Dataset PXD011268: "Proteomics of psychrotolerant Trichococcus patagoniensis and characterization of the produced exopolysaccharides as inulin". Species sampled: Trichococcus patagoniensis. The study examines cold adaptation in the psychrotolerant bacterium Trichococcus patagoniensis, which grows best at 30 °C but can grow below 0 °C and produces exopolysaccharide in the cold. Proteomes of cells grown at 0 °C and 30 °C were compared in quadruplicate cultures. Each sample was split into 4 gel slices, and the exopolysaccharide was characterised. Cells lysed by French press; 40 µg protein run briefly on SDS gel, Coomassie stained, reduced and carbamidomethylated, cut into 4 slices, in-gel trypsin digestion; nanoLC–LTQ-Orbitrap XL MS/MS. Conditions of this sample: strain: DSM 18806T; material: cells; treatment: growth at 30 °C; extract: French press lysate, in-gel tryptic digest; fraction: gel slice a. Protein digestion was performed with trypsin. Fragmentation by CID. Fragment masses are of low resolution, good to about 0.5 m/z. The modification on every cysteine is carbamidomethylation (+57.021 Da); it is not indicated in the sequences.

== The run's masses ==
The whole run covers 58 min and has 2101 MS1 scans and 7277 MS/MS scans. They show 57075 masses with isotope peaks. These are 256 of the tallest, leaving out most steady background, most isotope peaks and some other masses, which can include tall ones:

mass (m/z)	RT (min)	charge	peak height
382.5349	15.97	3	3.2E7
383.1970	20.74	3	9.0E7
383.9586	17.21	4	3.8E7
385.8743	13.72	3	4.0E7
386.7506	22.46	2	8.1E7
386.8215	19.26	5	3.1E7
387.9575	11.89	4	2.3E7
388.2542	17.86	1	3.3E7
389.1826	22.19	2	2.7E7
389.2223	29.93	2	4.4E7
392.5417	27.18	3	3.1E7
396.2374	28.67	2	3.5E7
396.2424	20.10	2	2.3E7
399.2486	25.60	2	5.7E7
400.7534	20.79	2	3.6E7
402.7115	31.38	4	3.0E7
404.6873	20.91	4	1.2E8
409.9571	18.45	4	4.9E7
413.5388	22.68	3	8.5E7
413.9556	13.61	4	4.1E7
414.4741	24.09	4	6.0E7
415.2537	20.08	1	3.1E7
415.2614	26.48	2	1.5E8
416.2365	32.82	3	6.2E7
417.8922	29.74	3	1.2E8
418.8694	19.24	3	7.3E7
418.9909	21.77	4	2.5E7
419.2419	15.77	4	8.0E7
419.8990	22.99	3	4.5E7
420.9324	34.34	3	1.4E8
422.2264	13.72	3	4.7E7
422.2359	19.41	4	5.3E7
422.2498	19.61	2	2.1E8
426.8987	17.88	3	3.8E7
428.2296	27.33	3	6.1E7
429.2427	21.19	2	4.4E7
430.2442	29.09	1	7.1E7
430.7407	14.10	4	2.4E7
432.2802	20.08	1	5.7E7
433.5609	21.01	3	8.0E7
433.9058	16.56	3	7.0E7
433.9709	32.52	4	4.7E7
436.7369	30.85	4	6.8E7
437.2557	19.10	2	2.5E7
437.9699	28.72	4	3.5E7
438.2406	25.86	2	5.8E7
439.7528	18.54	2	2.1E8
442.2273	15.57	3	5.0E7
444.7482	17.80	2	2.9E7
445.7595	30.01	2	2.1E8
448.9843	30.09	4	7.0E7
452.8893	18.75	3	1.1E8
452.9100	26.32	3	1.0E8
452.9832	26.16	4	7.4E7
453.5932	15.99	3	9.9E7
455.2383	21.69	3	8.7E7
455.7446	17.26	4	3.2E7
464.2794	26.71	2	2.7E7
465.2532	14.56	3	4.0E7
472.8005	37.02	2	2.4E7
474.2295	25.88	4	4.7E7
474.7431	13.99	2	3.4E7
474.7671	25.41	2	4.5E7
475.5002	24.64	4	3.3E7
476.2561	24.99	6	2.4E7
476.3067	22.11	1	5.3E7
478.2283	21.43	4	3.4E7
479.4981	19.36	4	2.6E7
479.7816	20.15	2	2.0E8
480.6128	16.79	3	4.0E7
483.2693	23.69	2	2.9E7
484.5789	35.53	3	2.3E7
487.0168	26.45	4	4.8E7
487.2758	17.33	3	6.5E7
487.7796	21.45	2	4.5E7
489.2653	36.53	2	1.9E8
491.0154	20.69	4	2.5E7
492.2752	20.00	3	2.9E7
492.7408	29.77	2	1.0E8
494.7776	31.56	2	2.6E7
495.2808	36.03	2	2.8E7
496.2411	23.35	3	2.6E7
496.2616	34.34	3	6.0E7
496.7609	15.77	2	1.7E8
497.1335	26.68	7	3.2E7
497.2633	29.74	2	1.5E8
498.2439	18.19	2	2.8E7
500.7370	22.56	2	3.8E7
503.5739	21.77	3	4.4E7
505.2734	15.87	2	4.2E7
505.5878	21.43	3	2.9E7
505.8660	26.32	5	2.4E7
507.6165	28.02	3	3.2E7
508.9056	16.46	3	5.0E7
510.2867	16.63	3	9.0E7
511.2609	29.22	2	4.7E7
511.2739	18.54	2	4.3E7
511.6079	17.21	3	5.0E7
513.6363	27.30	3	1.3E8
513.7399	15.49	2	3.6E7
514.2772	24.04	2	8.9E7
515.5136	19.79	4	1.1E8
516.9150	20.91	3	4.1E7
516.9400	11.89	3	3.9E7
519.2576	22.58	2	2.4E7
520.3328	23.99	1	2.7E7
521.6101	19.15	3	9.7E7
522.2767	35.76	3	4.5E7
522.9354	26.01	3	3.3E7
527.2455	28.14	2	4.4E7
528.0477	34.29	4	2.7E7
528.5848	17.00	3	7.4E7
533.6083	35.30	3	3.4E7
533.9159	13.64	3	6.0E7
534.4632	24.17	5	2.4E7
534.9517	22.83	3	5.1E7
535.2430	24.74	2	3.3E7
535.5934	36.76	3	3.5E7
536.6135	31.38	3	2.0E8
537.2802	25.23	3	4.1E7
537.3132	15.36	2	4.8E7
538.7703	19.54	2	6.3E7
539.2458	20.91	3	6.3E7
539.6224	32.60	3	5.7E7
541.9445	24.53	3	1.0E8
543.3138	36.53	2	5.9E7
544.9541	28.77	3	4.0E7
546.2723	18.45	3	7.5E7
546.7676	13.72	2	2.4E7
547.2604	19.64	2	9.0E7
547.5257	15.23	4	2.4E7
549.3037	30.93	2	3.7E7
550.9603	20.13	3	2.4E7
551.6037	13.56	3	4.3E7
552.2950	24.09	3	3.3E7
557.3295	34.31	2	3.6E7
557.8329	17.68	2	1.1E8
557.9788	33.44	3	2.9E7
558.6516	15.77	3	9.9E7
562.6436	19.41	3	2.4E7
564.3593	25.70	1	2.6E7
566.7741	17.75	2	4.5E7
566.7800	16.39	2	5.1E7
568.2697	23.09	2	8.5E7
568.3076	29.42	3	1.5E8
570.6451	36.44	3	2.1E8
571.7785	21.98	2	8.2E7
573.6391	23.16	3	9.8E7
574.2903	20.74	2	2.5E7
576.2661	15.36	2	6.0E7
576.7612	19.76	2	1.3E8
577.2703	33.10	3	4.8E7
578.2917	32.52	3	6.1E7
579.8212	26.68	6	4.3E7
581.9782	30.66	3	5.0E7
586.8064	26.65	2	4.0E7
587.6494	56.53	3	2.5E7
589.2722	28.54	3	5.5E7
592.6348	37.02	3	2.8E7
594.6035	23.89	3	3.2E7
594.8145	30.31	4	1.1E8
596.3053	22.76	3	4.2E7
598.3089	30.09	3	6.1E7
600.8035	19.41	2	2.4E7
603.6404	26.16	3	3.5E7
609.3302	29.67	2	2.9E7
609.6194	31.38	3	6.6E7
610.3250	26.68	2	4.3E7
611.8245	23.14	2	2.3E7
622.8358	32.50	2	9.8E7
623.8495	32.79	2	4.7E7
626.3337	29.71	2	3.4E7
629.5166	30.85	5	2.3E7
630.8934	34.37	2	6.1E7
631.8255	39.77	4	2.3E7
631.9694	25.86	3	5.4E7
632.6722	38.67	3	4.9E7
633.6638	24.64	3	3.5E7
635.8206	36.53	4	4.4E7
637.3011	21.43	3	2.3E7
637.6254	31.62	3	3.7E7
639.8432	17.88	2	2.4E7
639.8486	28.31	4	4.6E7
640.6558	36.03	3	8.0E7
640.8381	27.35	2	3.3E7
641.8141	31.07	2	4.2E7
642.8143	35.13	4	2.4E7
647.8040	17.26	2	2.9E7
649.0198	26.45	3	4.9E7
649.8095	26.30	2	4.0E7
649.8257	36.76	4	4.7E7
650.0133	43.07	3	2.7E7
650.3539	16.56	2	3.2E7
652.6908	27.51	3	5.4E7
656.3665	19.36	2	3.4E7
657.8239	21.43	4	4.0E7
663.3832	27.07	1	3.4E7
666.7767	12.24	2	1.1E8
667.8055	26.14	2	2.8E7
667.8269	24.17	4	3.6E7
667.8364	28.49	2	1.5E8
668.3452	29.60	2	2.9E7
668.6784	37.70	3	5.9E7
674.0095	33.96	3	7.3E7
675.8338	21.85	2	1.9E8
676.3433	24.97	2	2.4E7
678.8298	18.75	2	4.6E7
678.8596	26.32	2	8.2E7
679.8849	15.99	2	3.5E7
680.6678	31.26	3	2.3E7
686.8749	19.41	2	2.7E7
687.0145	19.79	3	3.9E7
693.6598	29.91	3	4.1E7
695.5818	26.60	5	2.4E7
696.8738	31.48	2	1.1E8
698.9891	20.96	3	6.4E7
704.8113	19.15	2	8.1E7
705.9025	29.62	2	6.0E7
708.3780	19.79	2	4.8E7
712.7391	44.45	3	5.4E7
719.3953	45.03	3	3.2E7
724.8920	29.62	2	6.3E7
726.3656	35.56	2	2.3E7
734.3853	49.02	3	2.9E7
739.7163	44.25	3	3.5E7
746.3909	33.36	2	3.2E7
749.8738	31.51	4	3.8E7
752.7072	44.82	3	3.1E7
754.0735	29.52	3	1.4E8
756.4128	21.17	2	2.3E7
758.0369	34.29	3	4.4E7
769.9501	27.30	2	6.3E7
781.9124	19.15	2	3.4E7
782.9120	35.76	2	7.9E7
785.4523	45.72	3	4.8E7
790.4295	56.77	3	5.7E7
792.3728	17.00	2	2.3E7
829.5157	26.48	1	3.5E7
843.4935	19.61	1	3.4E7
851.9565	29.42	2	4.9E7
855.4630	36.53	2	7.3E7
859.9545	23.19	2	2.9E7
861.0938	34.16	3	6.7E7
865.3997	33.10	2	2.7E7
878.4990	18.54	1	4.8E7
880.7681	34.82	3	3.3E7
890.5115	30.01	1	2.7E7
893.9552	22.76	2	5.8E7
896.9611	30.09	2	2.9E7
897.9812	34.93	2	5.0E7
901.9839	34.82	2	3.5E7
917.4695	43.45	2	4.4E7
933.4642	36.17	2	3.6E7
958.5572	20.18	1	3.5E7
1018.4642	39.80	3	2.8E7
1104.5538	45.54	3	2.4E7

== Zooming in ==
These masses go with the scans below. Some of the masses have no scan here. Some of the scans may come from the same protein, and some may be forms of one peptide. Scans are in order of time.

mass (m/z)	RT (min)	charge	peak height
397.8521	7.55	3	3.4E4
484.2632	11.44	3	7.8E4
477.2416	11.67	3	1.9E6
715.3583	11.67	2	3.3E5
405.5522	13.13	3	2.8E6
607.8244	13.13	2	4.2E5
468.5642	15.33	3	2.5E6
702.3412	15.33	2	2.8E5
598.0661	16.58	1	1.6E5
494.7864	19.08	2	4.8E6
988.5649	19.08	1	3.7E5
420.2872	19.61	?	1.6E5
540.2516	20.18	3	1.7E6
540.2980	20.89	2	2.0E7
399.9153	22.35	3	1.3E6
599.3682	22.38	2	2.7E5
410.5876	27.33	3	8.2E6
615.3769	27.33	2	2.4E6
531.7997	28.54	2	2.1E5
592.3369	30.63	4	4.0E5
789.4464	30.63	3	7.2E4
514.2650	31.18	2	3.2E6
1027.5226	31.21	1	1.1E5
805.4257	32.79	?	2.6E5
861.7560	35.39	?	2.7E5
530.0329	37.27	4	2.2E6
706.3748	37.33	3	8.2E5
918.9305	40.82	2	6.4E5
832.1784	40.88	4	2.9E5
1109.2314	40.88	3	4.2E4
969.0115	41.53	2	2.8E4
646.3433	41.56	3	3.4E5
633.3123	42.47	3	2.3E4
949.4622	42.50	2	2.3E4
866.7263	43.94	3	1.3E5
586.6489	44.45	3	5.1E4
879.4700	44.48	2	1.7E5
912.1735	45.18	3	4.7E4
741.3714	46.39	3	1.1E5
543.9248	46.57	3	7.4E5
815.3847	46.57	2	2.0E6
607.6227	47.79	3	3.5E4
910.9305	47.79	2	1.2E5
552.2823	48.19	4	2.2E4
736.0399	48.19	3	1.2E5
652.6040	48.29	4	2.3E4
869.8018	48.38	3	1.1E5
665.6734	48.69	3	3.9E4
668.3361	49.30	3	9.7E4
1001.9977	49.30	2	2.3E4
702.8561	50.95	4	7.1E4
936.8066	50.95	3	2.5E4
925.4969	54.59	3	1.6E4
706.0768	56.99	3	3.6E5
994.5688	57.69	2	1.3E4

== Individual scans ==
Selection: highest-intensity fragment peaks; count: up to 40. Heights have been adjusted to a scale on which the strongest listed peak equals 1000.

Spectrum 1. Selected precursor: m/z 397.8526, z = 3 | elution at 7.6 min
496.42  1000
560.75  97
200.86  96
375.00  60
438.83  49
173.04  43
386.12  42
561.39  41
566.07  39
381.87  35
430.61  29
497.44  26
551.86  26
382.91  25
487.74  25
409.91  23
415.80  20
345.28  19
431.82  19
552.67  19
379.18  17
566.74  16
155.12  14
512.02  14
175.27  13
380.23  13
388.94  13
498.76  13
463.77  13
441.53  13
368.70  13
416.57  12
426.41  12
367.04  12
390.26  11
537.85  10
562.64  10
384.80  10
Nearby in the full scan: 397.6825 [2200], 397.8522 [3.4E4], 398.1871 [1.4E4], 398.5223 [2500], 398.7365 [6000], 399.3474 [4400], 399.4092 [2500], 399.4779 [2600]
Call: AENEMNKAER (almost certain, 98%)
Annotated peaks: 173.04 a2 | 496.42 y8^2+ | 551.86 y9-H2O^2+ | 560.75 y9^2+

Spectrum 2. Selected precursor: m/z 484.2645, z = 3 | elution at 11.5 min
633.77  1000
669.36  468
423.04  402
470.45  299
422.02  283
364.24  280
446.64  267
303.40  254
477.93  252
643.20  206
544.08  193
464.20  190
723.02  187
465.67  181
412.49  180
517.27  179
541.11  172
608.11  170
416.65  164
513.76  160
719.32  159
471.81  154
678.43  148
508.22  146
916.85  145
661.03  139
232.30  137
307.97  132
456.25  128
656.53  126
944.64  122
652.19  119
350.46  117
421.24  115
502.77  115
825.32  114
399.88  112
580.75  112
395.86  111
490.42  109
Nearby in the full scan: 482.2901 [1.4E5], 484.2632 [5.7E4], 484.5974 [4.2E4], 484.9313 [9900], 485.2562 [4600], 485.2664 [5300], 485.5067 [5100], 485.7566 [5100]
Call: LAGQHVIADQDKR (almost certain, 99%)
Annotated peaks: 395.86 b8^2+ | 423.04 y11^3+ or y7^2+ | 517.27 b10^2+ | 633.77 y11^2+ | 669.36 y12^2+ | 719.32 b7 | 944.64 y8

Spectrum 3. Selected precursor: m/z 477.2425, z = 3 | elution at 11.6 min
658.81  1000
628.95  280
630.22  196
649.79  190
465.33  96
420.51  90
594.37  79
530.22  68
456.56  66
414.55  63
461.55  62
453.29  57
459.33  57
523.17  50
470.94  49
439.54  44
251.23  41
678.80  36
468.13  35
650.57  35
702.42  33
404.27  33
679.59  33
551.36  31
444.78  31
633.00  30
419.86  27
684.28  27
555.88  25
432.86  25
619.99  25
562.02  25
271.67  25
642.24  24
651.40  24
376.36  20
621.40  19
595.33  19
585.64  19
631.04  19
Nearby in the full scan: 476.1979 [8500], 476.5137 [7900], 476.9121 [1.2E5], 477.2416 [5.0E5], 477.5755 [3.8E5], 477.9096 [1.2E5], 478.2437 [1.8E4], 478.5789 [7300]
Call: IGSIHDKMDNTAK (almost certain, 99%)
Annotated peaks: 404.27 y7^2+ | 420.51 y11^3+ | 630.22 y11^2+ | 649.79 y12-H2O^2+ | 658.81 y12^2+

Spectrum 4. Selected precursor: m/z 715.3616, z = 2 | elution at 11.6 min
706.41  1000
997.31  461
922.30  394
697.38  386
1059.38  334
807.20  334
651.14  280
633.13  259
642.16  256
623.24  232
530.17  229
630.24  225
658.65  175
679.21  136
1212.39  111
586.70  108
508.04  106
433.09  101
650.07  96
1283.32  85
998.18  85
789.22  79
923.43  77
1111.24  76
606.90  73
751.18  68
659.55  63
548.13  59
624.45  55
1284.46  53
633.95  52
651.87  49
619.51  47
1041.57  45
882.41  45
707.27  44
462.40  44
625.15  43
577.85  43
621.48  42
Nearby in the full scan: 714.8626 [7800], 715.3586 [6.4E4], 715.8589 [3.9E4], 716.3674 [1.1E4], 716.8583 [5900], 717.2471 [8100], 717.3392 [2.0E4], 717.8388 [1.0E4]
Call: IGSIHDKMDNTAK (almost certain, 99%)
Annotated peaks: 433.09 y4 | 508.04 b5 | 530.17 y9^2+ or y5-H2O | 548.13 y5 | 586.70 y10^2+ | 623.24 b6 | 630.24 y11^2+ | 642.16 b12^2+ | 658.65 y12^2+ | 679.21 y6 | 706.41 prec-H2O^2+ | 751.18 b7 | 789.22 y7-H2O | 807.20 y7 | 882.41 b8 | 922.30 y8 | 923.43 y8 isotope | 997.31 b9 | 998.18 b9 isotope | 1059.38 y9 | 1111.24 b10 | 1212.39 b11 | 1283.32 b12 | 1284.46 b12 isotope

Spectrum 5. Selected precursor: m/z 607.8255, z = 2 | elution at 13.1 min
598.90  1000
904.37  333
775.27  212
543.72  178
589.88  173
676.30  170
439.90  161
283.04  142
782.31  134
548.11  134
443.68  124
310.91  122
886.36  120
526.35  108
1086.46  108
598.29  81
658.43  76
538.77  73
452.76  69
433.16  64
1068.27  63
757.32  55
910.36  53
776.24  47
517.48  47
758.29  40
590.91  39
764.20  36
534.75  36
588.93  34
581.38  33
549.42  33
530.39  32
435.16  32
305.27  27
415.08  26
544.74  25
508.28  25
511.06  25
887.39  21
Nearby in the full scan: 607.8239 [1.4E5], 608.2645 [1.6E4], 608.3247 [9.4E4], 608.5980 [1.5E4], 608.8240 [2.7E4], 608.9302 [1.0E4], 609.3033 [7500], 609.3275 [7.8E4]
Call: YFEVKDKTGK (almost certain, 99%)
Annotated peaks: 283.04 a2 | 310.91 b2 | 415.08 y4-H2O | 433.16 y4 | 439.90 b3 | 443.68 y8-H2O^2+ | 452.76 y8^2+ | 511.06 a4 | 526.35 y9^2+ | 548.11 y5 | 598.90 prec-H2O^2+ | 676.30 y6 | 757.32 y7-H2O | 764.20 b6-H2O | 775.27 y7 | 776.24 y7 isotope | 782.31 b6 | 886.36 y8-H2O | 904.37 y8 | 910.36 b7 | 1068.27 b9

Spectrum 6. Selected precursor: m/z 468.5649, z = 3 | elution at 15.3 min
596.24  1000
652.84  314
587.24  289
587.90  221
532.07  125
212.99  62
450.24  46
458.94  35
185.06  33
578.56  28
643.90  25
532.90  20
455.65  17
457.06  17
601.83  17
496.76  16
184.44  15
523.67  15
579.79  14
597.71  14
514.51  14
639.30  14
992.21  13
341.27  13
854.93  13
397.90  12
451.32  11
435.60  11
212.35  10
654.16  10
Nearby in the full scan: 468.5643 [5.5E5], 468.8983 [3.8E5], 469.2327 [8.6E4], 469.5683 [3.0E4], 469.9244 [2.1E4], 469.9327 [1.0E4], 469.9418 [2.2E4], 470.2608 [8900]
Call: VLQAHSEEESFK (almost certain, 99%)
Annotated peaks: 185.06 a2 | 212.99 b2 | 532.07 y9^2+ or b5-NH3 | 587.24 y10-H2O^2+ | 587.90 y10-NH3^2+ | 596.24 y10^2+ | 643.90 y11-H2O^2+ | 652.84 y11^2+

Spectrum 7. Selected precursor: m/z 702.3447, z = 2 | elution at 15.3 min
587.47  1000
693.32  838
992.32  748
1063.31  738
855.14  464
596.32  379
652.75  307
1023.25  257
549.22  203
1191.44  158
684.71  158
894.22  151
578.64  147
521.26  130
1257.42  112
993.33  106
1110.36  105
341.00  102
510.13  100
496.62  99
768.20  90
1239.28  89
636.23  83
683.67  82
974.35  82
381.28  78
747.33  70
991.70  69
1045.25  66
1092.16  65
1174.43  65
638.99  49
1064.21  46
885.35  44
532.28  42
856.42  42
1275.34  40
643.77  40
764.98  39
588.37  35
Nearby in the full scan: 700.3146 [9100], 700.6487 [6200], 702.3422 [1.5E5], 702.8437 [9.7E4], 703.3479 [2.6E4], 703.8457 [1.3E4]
Call: VLQAHSEEESFK (almost certain, 99%)
Annotated peaks: 341.00 b3 | 496.62 y8^2+ | 510.13 y4 | 521.26 a5 | 549.22 b5 | 596.32 y10^2+ | 636.23 b6 | 643.77 y11-H2O^2+ | 652.75 y11^2+ | 693.32 prec-H2O^2+ | 747.33 b7-H2O | 768.20 y6 | 855.14 y7 | 894.22 b8 | 974.35 y8-H2O | 992.32 y8 | 993.33 y8 isotope | 1023.25 b9 | 1045.25 y9-H2O | 1063.31 y9 | 1064.21 y9 isotope | 1110.36 b10 | 1174.43 y10-NH3 | 1191.44 y10 | 1257.42 b11

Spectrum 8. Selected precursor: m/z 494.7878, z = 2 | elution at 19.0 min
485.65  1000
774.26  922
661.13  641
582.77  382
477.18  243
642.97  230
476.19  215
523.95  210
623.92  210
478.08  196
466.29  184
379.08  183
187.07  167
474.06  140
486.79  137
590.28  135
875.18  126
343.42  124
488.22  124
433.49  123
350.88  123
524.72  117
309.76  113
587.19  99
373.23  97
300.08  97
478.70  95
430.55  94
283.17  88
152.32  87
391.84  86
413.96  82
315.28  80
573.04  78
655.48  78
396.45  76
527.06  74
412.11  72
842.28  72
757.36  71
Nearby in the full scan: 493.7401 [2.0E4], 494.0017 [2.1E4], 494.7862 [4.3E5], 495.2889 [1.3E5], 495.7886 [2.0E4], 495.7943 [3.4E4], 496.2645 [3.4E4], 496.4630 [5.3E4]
Call: ITIAQSVEK (almost certain, 99%)
Annotated peaks: 187.07 a2 | 300.08 a3 | 485.65 prec-H2O^2+ | 527.06 b5 | 573.04 y5-NH3 | 590.28 y5 | 661.13 y6 | 757.36 y7-NH3 | 774.26 y7 | 842.28 b8 | 875.18 y8

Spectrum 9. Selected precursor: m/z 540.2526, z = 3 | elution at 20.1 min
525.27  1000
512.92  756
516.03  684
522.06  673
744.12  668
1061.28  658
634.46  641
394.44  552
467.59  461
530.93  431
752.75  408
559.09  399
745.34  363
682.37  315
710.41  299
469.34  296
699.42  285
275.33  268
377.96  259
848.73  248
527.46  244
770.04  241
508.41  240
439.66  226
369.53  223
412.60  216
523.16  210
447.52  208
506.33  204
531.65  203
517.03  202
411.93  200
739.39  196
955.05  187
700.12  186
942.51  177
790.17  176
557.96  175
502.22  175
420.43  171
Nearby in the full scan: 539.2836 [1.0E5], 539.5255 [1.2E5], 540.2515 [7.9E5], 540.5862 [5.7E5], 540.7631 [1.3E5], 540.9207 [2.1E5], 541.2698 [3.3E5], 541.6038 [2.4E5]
Call: unassigned

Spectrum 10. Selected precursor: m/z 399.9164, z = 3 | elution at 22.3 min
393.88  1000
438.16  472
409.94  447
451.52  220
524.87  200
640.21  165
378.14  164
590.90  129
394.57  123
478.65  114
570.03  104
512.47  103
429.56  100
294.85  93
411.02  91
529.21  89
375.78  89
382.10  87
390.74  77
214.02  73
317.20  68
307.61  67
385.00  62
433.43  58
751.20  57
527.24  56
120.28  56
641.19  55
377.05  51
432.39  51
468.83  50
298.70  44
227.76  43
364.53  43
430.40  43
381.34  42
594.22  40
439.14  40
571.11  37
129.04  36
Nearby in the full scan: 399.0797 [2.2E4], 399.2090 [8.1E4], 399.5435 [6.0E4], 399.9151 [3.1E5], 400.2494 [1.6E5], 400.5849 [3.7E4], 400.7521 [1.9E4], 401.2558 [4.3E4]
Call: QIVEKGLLAAR (highly likely, 95%)
Annotated peaks: 317.20 y3 | 375.78 b7-H2O^2+ | 385.00 b7^2+ | 393.88 prec-H2O^3+ | 429.56 y8^2+ | 478.65 y9^2+ | 512.47 b10^2+

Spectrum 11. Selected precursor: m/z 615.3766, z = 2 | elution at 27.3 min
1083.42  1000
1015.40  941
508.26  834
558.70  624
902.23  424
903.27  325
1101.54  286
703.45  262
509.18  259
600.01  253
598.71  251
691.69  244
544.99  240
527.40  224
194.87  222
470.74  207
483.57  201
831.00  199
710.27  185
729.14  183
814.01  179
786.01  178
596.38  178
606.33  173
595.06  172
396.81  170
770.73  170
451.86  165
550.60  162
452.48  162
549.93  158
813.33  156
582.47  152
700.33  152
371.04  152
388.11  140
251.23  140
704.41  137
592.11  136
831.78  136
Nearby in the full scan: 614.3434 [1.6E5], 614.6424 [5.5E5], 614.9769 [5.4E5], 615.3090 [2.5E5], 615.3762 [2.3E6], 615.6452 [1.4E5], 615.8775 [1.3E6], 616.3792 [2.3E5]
Compared with scan 8, this peptide measures about 241.18 Da heavier. Shifted by that mass: scan 8's b8 to 1083.42 (b10 here), y6 to 902.23 (y8 here), y7 to 1015.40 (y9 here).
Call: ITIAQSVEKLK (highly likely, 95%)
Annotated peaks: 371.04 a4 or y3-NH3 | 388.11 y3 | 451.86 y8^2+ | 508.26 y9^2+ | 558.70 y10^2+ | 606.33 prec-H2O^2+ | 703.45 y6 | 704.41 y6 isotope | 813.33 y7-H2O | 902.23 y8 | 1015.40 y9 | 1083.42 b10

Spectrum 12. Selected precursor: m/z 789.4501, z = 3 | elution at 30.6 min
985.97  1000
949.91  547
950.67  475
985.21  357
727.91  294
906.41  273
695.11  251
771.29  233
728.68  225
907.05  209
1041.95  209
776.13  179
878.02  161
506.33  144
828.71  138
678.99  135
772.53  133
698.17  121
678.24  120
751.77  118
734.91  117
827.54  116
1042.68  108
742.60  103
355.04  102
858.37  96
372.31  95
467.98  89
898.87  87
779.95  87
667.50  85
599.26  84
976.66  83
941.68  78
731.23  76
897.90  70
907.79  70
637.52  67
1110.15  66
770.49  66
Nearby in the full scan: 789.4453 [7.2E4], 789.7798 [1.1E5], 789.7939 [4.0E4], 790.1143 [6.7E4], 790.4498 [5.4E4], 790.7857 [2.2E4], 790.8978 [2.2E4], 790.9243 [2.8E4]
Call: LAVIASGVSDKQADLAEVVKGPAK (almost certain, 99%)
Annotated peaks: 372.31 y4 | 506.33 y10^2+ | 599.26 y6 or y12^2+ | 727.91 y14^2+ | 734.91 b15^2+ | 776.13 y15-H2O^2+ | 827.54 y8 | 828.71 y16^2+ | 878.02 y17^2+ | 906.41 y18^2+ | 949.91 y19^2+ | 976.66 y20-H2O^2+ | 985.97 y20^2+

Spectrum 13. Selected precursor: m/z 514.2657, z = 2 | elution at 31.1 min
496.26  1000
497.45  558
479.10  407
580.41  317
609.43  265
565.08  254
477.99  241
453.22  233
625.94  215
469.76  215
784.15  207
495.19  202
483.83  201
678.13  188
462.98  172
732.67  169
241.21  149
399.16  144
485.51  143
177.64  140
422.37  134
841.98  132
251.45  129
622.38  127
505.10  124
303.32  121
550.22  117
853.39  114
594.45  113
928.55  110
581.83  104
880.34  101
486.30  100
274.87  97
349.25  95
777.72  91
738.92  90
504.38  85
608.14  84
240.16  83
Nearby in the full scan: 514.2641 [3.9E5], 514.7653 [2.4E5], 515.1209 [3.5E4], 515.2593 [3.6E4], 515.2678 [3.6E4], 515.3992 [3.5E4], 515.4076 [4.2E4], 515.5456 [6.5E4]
Call: SYVEFLNR (highly likely, 85%)
Annotated peaks: 479.10 b4 | 505.10 prec-H2O^2+ | 608.14 b5-H2O | 678.13 y5 | 853.39 b7

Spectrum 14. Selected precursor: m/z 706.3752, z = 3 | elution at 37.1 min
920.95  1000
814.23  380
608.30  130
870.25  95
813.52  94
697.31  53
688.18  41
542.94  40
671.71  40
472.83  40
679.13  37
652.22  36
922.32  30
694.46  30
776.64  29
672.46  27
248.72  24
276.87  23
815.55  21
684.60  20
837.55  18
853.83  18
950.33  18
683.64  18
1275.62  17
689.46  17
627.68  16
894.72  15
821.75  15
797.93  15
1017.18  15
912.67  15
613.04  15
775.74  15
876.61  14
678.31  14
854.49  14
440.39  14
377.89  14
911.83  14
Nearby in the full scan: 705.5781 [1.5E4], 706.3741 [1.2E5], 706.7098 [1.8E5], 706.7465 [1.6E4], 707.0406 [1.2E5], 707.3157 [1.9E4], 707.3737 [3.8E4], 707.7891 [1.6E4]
Call: YLTLPADVLITSM[Oxidation]KDHQR (highly likely, 90%)
Annotated peaks: 542.94 y14^3+ | 608.30 y16-H2O^3+ | 652.22 y17^3+ | 672.46 y11^2+ | 813.52 y6-NH3 | 814.23 y14^2+ | 870.25 y15^2+ | 920.95 y16^2+

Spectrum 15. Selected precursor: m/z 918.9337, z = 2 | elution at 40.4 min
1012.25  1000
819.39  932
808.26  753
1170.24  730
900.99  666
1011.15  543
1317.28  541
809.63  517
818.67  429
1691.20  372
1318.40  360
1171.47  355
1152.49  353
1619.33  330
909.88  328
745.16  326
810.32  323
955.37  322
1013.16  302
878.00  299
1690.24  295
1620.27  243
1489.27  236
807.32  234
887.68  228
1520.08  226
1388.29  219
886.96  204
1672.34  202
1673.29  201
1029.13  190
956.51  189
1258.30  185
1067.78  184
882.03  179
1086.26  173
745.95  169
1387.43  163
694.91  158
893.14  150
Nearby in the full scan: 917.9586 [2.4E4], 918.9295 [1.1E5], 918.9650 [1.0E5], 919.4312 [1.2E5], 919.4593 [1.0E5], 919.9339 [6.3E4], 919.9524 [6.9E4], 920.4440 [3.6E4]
Call: SLFTAM[Oxidation]GTGFGGDFDVAK (almost certain, 99%)
Annotated peaks: 694.91 y14^2+ | 745.16 y15^2+ | 807.32 b8-H2O | 808.26 y8 | 818.67 y16^2+ | 882.03 b9 | 909.88 prec-H2O^2+ | 955.37 y9 | 956.51 y9 isotope | 1011.15 b10-H2O | 1012.25 y10 | 1013.16 y10 isotope | 1029.13 b10 | 1086.26 b11 | 1170.24 y12 | 1258.30 b13 | 1317.28 y13 | 1318.40 y13 isotope | 1387.43 b14-H2O | 1388.29 y14 | 1489.27 y15 | 1619.33 b16 | 1620.27 b16 isotope | 1672.34 b17-H2O | 1673.29 b17-H2O isotope

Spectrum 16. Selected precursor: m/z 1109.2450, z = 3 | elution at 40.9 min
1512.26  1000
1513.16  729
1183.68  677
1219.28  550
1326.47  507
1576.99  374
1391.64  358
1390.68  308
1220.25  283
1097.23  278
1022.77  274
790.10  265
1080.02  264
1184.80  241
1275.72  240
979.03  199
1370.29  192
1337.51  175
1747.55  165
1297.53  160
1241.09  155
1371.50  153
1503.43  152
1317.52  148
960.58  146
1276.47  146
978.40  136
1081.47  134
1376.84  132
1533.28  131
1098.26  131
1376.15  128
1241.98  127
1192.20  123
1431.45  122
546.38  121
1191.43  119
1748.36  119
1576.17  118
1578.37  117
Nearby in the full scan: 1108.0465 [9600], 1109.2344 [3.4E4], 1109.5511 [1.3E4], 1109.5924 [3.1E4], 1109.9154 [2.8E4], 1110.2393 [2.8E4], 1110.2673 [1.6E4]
Call: FLGEEVTLAHASDYVDKLAGQHVIADQDKR (almost certain, 99%)
Annotated peaks: 960.58 y26^3+ or b9 | 978.40 y17^2+ | 1080.02 y19^2+ | 1081.47 y9 | 1097.23 b10 | 1098.26 b10 isotope | 1183.68 y21^2+ | 1191.43 b22^2+ or y10-H2O | 1219.28 y22^2+ | 1241.09 b23^2+ | 1275.72 y23^2+ | 1297.53 b24^2+ | 1326.47 y24^2+ | 1337.51 y12 | 1370.29 b13 | 1376.15 y25^2+ | 1390.68 b26^2+ | 1512.26 b28^2+ | 1533.28 y28^2+ | 1576.17 b29^2+ | 1747.55 b16 | 1748.36 b16 isotope

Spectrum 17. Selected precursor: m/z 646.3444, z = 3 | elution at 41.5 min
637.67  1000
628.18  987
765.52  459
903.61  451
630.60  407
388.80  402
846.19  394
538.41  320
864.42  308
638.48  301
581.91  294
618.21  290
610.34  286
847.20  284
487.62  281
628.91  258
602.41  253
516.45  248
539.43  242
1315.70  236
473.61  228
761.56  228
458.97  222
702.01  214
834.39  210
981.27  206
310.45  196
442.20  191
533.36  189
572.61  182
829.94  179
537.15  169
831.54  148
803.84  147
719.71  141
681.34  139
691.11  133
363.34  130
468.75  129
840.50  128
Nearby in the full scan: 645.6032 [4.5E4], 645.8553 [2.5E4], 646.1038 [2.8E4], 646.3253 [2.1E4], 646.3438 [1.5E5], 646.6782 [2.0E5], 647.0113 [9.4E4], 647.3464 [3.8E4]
Call: RNFIEENAVYVKNLDI (highly likely, 90%)
Annotated peaks: 487.62 b8^2+ | 537.15 b9^2+ | 602.41 y5 | 630.60 y11-H2O^2+ | 834.39 y14^2+ | 846.19 b14^2+ | 864.42 y7 | 903.61 b15^2+ or b7

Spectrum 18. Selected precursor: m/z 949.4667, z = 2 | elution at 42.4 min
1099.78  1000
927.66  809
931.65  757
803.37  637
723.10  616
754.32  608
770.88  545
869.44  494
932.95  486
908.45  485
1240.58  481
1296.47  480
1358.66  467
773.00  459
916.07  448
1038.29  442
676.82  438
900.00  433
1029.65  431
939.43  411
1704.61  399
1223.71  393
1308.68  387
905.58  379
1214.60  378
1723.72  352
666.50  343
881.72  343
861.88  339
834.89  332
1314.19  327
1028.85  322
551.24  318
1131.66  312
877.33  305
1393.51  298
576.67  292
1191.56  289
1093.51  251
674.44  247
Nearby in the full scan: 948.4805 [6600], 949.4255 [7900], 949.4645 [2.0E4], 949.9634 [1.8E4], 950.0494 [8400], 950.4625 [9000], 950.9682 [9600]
Call: FYDVSEGAIEIDGVDIR (highly likely, 90%)
Annotated peaks: 551.24 y10^2+ | 674.44 y6 | 869.44 b8 | 1029.65 y9 | 1093.51 b10-H2O | 1723.72 b16

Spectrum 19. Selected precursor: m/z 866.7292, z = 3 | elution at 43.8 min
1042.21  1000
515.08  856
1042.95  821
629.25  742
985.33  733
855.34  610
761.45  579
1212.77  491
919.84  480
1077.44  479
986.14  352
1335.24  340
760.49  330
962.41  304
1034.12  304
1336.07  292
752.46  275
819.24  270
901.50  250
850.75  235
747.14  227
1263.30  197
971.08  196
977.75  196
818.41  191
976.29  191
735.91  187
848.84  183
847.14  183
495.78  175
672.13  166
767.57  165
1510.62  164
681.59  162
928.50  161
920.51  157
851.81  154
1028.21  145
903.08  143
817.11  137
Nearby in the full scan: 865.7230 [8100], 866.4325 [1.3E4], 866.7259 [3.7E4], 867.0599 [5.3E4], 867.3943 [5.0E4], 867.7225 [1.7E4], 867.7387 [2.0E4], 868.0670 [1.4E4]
Call: YKGLGEMDAEQLWDTTMNPENR (highly likely, 90%)
Annotated peaks: 515.08 y4 | 629.25 y5 | 752.46 b13-H2O^2+ | 760.49 y6 | 761.45 b13^2+ | 817.11 y13^2+ | 819.24 b14^2+ | 901.50 y15-H2O^2+ | 919.84 b16^2+ | 962.41 y8 | 976.29 y16^2+ or b17-H2O^2+ | 985.33 b17^2+ | 1042.21 b18^2+ | 1077.44 y9 | 1212.77 b21^2+ | 1263.30 y10

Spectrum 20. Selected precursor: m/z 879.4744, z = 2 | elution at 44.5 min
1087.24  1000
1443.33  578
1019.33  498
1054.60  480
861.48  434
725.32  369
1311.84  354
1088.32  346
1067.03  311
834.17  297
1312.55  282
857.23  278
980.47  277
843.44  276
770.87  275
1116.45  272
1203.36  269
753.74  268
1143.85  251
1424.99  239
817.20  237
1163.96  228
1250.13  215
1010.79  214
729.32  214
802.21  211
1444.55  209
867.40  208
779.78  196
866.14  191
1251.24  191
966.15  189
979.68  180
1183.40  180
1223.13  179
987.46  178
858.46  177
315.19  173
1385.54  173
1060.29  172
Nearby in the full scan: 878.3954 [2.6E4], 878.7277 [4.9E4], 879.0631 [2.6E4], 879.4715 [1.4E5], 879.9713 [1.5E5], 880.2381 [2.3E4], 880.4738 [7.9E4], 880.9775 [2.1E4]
Call: SQTVLLEIGLEEMPAK (highly likely, 90%)
Annotated peaks: 315.19 y3 | 817.20 y7 | 857.23 y8-NH3 | 867.40 b8-NH3 | 987.46 y9 | 1054.60 b10 | 1116.45 y10 | 1183.40 b11 | 1312.55 b12 | 1443.33 b13

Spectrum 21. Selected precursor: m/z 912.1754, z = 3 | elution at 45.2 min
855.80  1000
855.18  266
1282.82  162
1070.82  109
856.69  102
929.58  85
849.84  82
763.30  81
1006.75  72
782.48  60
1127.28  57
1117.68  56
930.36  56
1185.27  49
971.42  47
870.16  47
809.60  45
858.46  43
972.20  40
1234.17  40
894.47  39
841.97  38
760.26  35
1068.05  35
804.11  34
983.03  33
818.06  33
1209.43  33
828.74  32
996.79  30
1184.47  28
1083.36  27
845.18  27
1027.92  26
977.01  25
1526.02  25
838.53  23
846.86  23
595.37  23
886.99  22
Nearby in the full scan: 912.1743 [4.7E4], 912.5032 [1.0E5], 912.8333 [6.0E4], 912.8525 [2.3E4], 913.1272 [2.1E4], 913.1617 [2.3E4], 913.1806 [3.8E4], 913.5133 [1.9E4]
Call: GIPVDIQATTGRPAVETVFTVLHAGGK (highly likely, 90%)
Annotated peaks: 595.37 b6 | 763.30 y15^2+ | 782.48 y8 | 849.84 y25-H2O^3+ or y25-NH3^3+ | 855.80 y25^3+ | 870.16 y17^2+ | 929.58 y9 | 977.01 b19^2+ | 1006.75 y20^2+ | 1070.82 y21^2+ | 1127.28 y22^2+ | 1234.17 y24^2+ | 1282.82 y25^2+ | 1526.02 y15

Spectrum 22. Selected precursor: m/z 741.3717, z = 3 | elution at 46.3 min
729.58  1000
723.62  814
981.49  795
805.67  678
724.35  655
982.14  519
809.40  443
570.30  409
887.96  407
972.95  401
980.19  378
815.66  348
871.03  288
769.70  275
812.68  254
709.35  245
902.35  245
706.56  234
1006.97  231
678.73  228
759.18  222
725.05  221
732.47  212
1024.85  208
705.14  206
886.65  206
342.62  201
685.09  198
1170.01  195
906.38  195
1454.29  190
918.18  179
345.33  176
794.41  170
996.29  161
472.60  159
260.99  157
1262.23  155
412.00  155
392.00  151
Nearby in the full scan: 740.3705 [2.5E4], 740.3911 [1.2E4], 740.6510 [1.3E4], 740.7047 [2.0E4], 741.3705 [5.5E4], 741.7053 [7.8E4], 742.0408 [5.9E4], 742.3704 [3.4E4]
Call: LFSTYFDKFLM[Oxidation]ENPQVAR (almost certain, 99%)
Annotated peaks: 260.99 b2 | 342.62 y6^2+ | 345.33 y3 | 570.30 y5 | 705.14 b11^2+ | 732.47 y12^2+ | 759.18 b6 | 769.70 b12^2+ | 805.67 y13^2+ | 980.19 b16-H2O^2+ | 981.49 y16^2+ | 1024.85 b17^2+

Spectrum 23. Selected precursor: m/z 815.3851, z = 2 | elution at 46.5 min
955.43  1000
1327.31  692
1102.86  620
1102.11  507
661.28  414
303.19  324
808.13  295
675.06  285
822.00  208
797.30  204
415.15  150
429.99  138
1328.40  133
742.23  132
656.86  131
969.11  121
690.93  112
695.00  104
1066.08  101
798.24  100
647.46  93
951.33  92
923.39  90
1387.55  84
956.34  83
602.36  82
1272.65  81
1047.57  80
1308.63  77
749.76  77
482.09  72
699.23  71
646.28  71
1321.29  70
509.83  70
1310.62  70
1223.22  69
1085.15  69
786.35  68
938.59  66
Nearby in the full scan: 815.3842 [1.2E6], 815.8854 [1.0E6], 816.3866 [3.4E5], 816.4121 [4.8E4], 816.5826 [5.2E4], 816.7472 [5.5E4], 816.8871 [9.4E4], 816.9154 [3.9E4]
Call: LEDGLFFFNEDQR (almost certain, 99%)
Annotated peaks: 303.19 y2 | 415.15 b4 | 661.28 y5 | 675.06 b6 | 749.76 y12-H2O^2+ | 808.13 y6 | 951.33 b8-H2O | 955.43 y7 | 956.34 y7 isotope | 969.11 b8 | 1085.15 y8-NH3 | 1102.11 y8 | 1272.65 y10 | 1310.62 b11-NH3 | 1327.31 b11 | 1328.40 b11 isotope | 1387.55 y11

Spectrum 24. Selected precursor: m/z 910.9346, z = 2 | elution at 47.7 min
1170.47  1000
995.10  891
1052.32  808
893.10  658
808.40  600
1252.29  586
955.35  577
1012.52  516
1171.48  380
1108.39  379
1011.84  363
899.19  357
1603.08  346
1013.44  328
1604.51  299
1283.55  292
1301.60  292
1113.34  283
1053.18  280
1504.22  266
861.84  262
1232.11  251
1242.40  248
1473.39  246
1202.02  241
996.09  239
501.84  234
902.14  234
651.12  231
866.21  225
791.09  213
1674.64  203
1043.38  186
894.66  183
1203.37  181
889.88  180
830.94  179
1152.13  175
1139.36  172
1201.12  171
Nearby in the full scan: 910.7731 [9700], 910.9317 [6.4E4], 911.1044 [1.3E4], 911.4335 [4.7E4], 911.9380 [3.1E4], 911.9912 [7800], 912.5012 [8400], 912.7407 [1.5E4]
Against scan 15, this peptide measures about 16.00 Da lighter. Shared peaks include that scan's y8, y9, y10 and y12. Moved by the same mass: scan 15's b9 to 866.21, b13 to 1242.40, y13 to 1301.60, y15 to 1473.39.
Call: SLFTAMGTGFGGDFDVAK (almost certain, 99%)
Annotated peaks: 651.12 b6 | 808.40 y8 | 866.21 b9 | 902.14 prec-H2O^2+ | 955.35 y9 | 1012.52 y10 | 1052.32 b11-H2O | 1053.18 b11-H2O isotope | 1113.34 y11 | 1170.47 y12 | 1171.48 y12 isotope | 1242.40 b13 | 1283.55 y13-H2O | 1301.60 y13 | 1473.39 y15 | 1674.64 b17

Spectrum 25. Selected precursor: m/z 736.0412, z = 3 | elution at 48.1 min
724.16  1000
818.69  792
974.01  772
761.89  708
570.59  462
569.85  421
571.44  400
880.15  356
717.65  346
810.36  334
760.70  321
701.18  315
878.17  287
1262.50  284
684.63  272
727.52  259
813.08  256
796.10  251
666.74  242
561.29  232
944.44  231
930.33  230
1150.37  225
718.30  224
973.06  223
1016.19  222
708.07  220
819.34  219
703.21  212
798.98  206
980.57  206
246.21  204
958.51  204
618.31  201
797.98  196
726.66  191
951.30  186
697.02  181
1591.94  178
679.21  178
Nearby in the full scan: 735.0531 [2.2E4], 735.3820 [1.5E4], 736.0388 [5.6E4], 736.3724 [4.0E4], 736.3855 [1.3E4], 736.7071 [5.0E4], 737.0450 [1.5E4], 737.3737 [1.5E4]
Against scan 22, the neutral mass is about 15.99 Da lighter. Recurring here: scan 22's y5. Moved by the same mass, divided by the ion's charge: scan 22's b12^2+ to 761.89, y12^2+ to 724.16, y13^2+ to 797.98.
Call: LFSTYFDKFLMENPQVAR (almost certain, 99%)
Annotated peaks: 246.21 y2 | 570.59 y5 | 666.74 y11^2+ | 724.16 y12^2+ | 761.89 b12^2+ | 797.98 y13^2+ | 810.36 b13-H2O^2+ or b13-NH3^2+ | 813.08 y7 | 818.69 b13^2+ | 930.33 y15^2+ | 944.44 y8 | 1016.19 b17^2+ | 1262.50 b10

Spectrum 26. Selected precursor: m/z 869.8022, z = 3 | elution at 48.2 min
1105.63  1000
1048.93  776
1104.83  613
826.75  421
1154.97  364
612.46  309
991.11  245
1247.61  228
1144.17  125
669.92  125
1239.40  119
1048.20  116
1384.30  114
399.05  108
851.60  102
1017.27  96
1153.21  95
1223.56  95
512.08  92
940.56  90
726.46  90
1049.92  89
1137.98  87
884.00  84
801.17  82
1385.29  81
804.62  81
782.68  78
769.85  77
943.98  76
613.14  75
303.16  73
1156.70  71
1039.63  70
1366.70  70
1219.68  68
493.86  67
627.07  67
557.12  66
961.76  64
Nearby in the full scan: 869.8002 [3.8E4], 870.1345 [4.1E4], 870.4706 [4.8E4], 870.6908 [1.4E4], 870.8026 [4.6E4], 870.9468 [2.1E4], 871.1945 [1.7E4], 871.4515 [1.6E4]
Call: IGEVLDTDLSILDPIEPQKIDQR (almost certain, 99%)
Annotated peaks: 303.16 y2 | 399.05 b4 | 512.08 b5 | 612.46 y10^2+ | 627.07 b6 | 669.92 y11^2+ | 726.46 y12^2+ | 769.85 y20^3+ | 782.68 y13^2+ | 826.75 y14^2+ | 940.56 y16^2+ | 991.11 y17^2+ | 1048.93 y18^2+ | 1104.83 y19^2+ | 1144.17 b21-H2O^2+ | 1153.21 b21^2+ | 1154.97 y20^2+ | 1223.56 y10 | 1247.61 y22^2+ | 1366.70 b13-H2O | 1384.30 b13 | 1385.29 b13 isotope

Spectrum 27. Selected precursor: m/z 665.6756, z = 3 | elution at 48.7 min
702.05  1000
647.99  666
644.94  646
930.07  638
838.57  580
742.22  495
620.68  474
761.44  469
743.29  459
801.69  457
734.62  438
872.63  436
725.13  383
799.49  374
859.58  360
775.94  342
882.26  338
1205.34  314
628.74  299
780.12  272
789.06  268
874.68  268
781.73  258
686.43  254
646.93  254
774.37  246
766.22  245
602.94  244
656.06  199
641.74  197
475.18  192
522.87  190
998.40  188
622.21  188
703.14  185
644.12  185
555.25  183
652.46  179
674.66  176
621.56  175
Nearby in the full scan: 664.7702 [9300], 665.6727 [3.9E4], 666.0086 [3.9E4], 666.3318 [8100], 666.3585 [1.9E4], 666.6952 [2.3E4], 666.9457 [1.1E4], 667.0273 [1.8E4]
Call: TQGITSIIFDEVDTGVSGR (about even, 60%)
Annotated peaks: 475.18 y5 | 644.12 b12-H2O^2+ | 647.99 y12^2+ | 874.68 y17-H2O^2+ | 882.26 b17^2+

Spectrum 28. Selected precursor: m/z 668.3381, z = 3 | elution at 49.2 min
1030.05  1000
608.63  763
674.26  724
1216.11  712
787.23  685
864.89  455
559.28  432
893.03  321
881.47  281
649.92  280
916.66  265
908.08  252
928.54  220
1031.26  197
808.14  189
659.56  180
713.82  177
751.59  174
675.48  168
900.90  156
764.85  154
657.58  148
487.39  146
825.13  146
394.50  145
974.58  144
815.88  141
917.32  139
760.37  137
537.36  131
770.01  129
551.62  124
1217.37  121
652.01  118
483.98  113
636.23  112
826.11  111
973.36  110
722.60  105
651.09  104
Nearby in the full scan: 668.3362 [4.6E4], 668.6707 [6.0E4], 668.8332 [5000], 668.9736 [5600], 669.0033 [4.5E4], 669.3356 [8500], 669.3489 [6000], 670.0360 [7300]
Call: AVALENATMEWIDGNLGAK (almost certain, 99%)
Annotated peaks: 483.98 b5 or y5-H2O | 487.39 y9^2+ | 551.62 y10^2+ | 559.28 y6 | 608.63 b11^2+ | 674.26 y7 | 713.82 b13-H2O^2+ | 722.60 b13^2+ | 760.37 y14^2+ | 787.23 y8 | 808.14 b15^2+ | 815.88 y15-H2O^2+ | 825.13 y15^2+ | 864.89 b16^2+ | 881.47 y16^2+ | 893.03 b17^2+ | 916.66 y17^2+ | 973.36 y9

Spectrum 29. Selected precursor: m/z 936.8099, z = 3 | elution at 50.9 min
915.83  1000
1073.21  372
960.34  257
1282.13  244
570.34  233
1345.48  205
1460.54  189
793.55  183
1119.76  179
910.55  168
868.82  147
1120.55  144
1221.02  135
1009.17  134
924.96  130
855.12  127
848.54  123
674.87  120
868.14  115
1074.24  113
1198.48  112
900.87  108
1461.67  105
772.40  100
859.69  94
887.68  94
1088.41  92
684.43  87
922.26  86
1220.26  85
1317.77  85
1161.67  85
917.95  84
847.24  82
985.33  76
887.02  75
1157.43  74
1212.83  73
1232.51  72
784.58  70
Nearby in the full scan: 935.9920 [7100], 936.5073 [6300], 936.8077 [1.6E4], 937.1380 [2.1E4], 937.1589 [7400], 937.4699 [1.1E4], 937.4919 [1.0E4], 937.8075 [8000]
Compared with scan 22, this peptide measures about 586.31 Da heavier. Shared peaks include that scan's y5. Shifted by that mass, divided by the ion's charge: scan 22's b2 to 847.24 (b7 here), b6 to 1345.48 (b11 here), b17^2+ to 1317.77 (b22^2+ here).
Call: TITDRLFSTYFDKFLM[Oxidation]ENPQVAR (almost certain, 99%)
Annotated peaks: 570.34 y5 | 674.87 y11^2+ | 684.43 y6 | 793.55 y19^3+ | 847.24 b7 | 855.12 b21^3+ | 868.82 b14^2+ | 887.68 y14^2+ | 915.83 b15-H2O^2+ | 924.96 b15^2+ | 960.34 y8 | 1073.21 y9 | 1074.24 y9 isotope | 1119.76 b18^2+ | 1198.48 b10 | 1220.26 y10 | 1232.51 b20^2+ | 1282.13 b21^2+ | 1317.77 b22^2+ | 1345.48 b11 | 1460.54 b12 | 1461.67 b12 isotope

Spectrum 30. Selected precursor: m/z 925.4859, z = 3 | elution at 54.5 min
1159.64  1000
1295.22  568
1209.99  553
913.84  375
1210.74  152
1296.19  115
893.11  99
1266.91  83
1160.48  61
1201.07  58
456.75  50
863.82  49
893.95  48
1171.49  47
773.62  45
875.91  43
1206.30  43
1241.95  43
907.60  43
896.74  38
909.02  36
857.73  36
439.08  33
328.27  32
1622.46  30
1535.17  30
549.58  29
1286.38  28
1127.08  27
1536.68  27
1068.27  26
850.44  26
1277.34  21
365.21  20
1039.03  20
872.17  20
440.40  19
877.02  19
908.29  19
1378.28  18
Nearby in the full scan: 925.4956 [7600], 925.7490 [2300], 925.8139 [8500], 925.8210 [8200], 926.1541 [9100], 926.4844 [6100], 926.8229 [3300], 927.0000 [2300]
Call: GQGLTPEDIYFDELKGVEYVFVKK (highly likely, 90%)
Annotated peaks: 328.27 a4 | 773.62 y19^3+ | 1159.64 y19^2+ | 1209.99 y20^2+ | 1266.91 y21^2+ | 1286.38 y22-H2O^2+ | 1295.22 y22^2+

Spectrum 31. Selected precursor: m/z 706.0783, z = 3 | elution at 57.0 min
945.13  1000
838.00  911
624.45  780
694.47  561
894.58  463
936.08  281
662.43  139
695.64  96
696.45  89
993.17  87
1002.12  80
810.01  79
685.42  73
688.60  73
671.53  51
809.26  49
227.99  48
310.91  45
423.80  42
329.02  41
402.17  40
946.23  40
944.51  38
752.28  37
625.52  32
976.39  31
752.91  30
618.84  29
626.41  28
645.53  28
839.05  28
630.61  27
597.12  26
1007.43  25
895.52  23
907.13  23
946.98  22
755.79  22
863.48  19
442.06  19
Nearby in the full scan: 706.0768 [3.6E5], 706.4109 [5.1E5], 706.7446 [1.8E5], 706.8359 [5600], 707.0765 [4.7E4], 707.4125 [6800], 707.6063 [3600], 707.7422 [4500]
Call: LNTLGNLTLSILQFADVRK (almost certain, 99%)
Annotated peaks: 227.99 b2 | 329.02 b3 | 402.17 y3 | 442.06 b4 | 624.45 y17-H2O^3+ | 645.53 y11^2+ | 662.43 y18-H2O^3+ | 752.28 y13^2+ | 755.79 b14-H2O^2+ | 838.00 y15^2+ | 863.48 y7 | 894.58 y16^2+ | 936.08 y17-H2O^2+ | 945.13 y17^2+ | 976.39 y8 | 993.17 y18-H2O^2+ | 1002.12 y18^2+

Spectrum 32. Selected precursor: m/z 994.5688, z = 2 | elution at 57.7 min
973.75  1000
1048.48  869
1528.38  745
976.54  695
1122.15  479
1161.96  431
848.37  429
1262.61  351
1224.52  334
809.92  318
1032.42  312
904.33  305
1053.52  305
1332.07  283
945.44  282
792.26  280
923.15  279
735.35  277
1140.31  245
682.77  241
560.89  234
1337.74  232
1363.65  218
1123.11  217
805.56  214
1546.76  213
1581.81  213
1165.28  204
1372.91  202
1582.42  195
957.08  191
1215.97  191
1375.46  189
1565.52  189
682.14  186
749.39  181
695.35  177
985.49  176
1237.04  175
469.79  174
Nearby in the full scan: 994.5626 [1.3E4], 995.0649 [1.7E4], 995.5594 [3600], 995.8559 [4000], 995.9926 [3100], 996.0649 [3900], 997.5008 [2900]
Call: LNTLGNLTLSILQFADVR (highly likely, 90%)
Annotated peaks: 735.35 y6 | 848.37 y7 | 985.49 prec-H2O^2+ | 1048.48 y9 | 1262.61 y11 | 1363.65 b13-H2O | 1375.46 y12 | 1546.76 y14 | 1581.81 b15-H2O

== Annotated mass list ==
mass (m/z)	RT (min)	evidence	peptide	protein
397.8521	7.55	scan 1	AENEMNKAER	gyrB
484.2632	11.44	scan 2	LAGQHVIADQDKR	glyS
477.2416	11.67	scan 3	IGSIHDKMDNTAK	glyS
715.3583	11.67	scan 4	IGSIHDKMDNTAK	glyS
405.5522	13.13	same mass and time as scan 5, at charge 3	YFEVKDKTGK	glyS
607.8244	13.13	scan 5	YFEVKDKTGK	glyS
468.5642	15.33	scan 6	VLQAHSEEESFK	glyS
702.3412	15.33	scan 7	VLQAHSEEESFK	glyS
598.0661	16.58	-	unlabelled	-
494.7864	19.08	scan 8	ITIAQSVEK	glyS
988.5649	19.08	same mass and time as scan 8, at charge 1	ITIAQSVEK	glyS
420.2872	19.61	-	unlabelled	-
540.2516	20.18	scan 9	unlabelled	-
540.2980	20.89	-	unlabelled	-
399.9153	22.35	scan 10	QIVEKGLLAAR	gyrB
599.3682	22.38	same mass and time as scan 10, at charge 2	QIVEKGLLAAR	gyrB
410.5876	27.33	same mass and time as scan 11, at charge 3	ITIAQSVEKLK	glyS
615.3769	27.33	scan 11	ITIAQSVEKLK	glyS
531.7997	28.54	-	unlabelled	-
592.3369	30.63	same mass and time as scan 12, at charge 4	LAVIASGVSDKQADLAEVVKGPAK	glyS
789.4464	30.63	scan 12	LAVIASGVSDKQADLAEVVKGPAK	glyS
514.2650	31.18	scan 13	SYVEFLNR	gyrB
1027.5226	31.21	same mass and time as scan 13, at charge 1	SYVEFLNR	gyrB
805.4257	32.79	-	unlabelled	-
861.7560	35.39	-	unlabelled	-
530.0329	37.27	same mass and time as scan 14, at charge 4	YLTLPADVLITSM[Oxidation]KDHQR	glyS
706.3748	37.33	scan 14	YLTLPADVLITSM[Oxidation]KDHQR	glyS
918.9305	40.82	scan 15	SLFTAM[Oxidation]GTGFGGDFDVAK	gyrB
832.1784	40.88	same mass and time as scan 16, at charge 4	FLGEEVTLAHASDYVDKLAGQHVIADQDKR	glyS
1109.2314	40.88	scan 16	FLGEEVTLAHASDYVDKLAGQHVIADQDKR	glyS
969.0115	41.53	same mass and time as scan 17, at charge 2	RNFIEENAVYVKNLDI	gyrB
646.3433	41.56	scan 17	RNFIEENAVYVKNLDI	gyrB
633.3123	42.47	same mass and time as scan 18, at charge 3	FYDVSEGAIEIDGVDIR	ATP-binding cassette subfamily B protein (A0A2T5IPN1)
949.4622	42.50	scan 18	FYDVSEGAIEIDGVDIR	ATP-binding cassette subfamily B protein (A0A2T5IPN1)
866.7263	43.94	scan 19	YKGLGEMDAEQLWDTTMNPENR	gyrB
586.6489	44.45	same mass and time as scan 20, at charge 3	SQTVLLEIGLEEMPAK	glyS
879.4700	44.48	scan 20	SQTVLLEIGLEEMPAK	glyS
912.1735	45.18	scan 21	GIPVDIQATTGRPAVETVFTVLHAGGK	gyrB
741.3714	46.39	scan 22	LFSTYFDKFLM[Oxidation]ENPQVAR	gyrB
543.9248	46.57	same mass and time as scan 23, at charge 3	LEDGLFFFNEDQR	glyS
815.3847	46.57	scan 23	LEDGLFFFNEDQR	glyS
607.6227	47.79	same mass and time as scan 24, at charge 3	SLFTAMGTGFGGDFDVAK	gyrB
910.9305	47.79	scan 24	SLFTAMGTGFGGDFDVAK	gyrB
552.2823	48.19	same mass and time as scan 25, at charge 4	LFSTYFDKFLMENPQVAR	gyrB
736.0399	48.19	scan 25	LFSTYFDKFLMENPQVAR	gyrB
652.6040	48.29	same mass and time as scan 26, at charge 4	IGEVLDTDLSILDPIEPQKIDQR	ATP-binding cassette subfamily B protein (A0A2T5IPN1)
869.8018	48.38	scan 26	IGEVLDTDLSILDPIEPQKIDQR	ATP-binding cassette subfamily B protein (A0A2T5IPN1)
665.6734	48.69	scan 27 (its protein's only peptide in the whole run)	TQGITSIIFDEVDTGVSGR (uncertain)	DNA repair protein RecN (A0A2T5IKI4), if the peptide is right (rests on one peptide)
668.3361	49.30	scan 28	AVALENATMEWIDGNLGAK	Iron-regulated ABC transporter membrane component SufB (A0A2T5IIW4)
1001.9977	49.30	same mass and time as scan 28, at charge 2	AVALENATMEWIDGNLGAK	Iron-regulated ABC transporter membrane component SufB (A0A2T5IIW4)
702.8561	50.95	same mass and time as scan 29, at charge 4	TITDRLFSTYFDKFLM[Oxidation]ENPQVAR	gyrB
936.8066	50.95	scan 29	TITDRLFSTYFDKFLM[Oxidation]ENPQVAR	gyrB
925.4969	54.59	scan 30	GQGLTPEDIYFDELKGVEYVFVKK	glyS
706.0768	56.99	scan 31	LNTLGNLTLSILQFADVRK	glyS
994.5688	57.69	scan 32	LNTLGNLTLSILQFADVR	glyS

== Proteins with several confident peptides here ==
- Scans 1, 10, 13, 15, 17, 19, 21, 22, 24, 25 and 29: 9 peptides of DNA gyrase subunit B (gyrB, A0A2T5IIJ3). These scans cover residues 2-11, 86-112, 235-242, 358-391, 480-497, 580-601 and 630-645 of its 645 residues.
- Scans 2, 3, 4, 5, 6, 7, 8, 11, 12, 14, 16, 20, 23, 30, 31 and 32: 14 peptides of Glycine--tRNA ligase beta subunit (glyS, A0A2T5IKB5). These scans cover residues 2-17, 53-76, 96-119, 189-218, 265-292, 323-346, 354-366, 568-579 and 665-683 of its 687 residues.
- Scans 18 and 26: 2 peptides of ATP-binding cassette subfamily B protein (C8U37_103172, A0A2T5IPN1). These scans cover residues 473-495 and 549-565 of its 742 residues.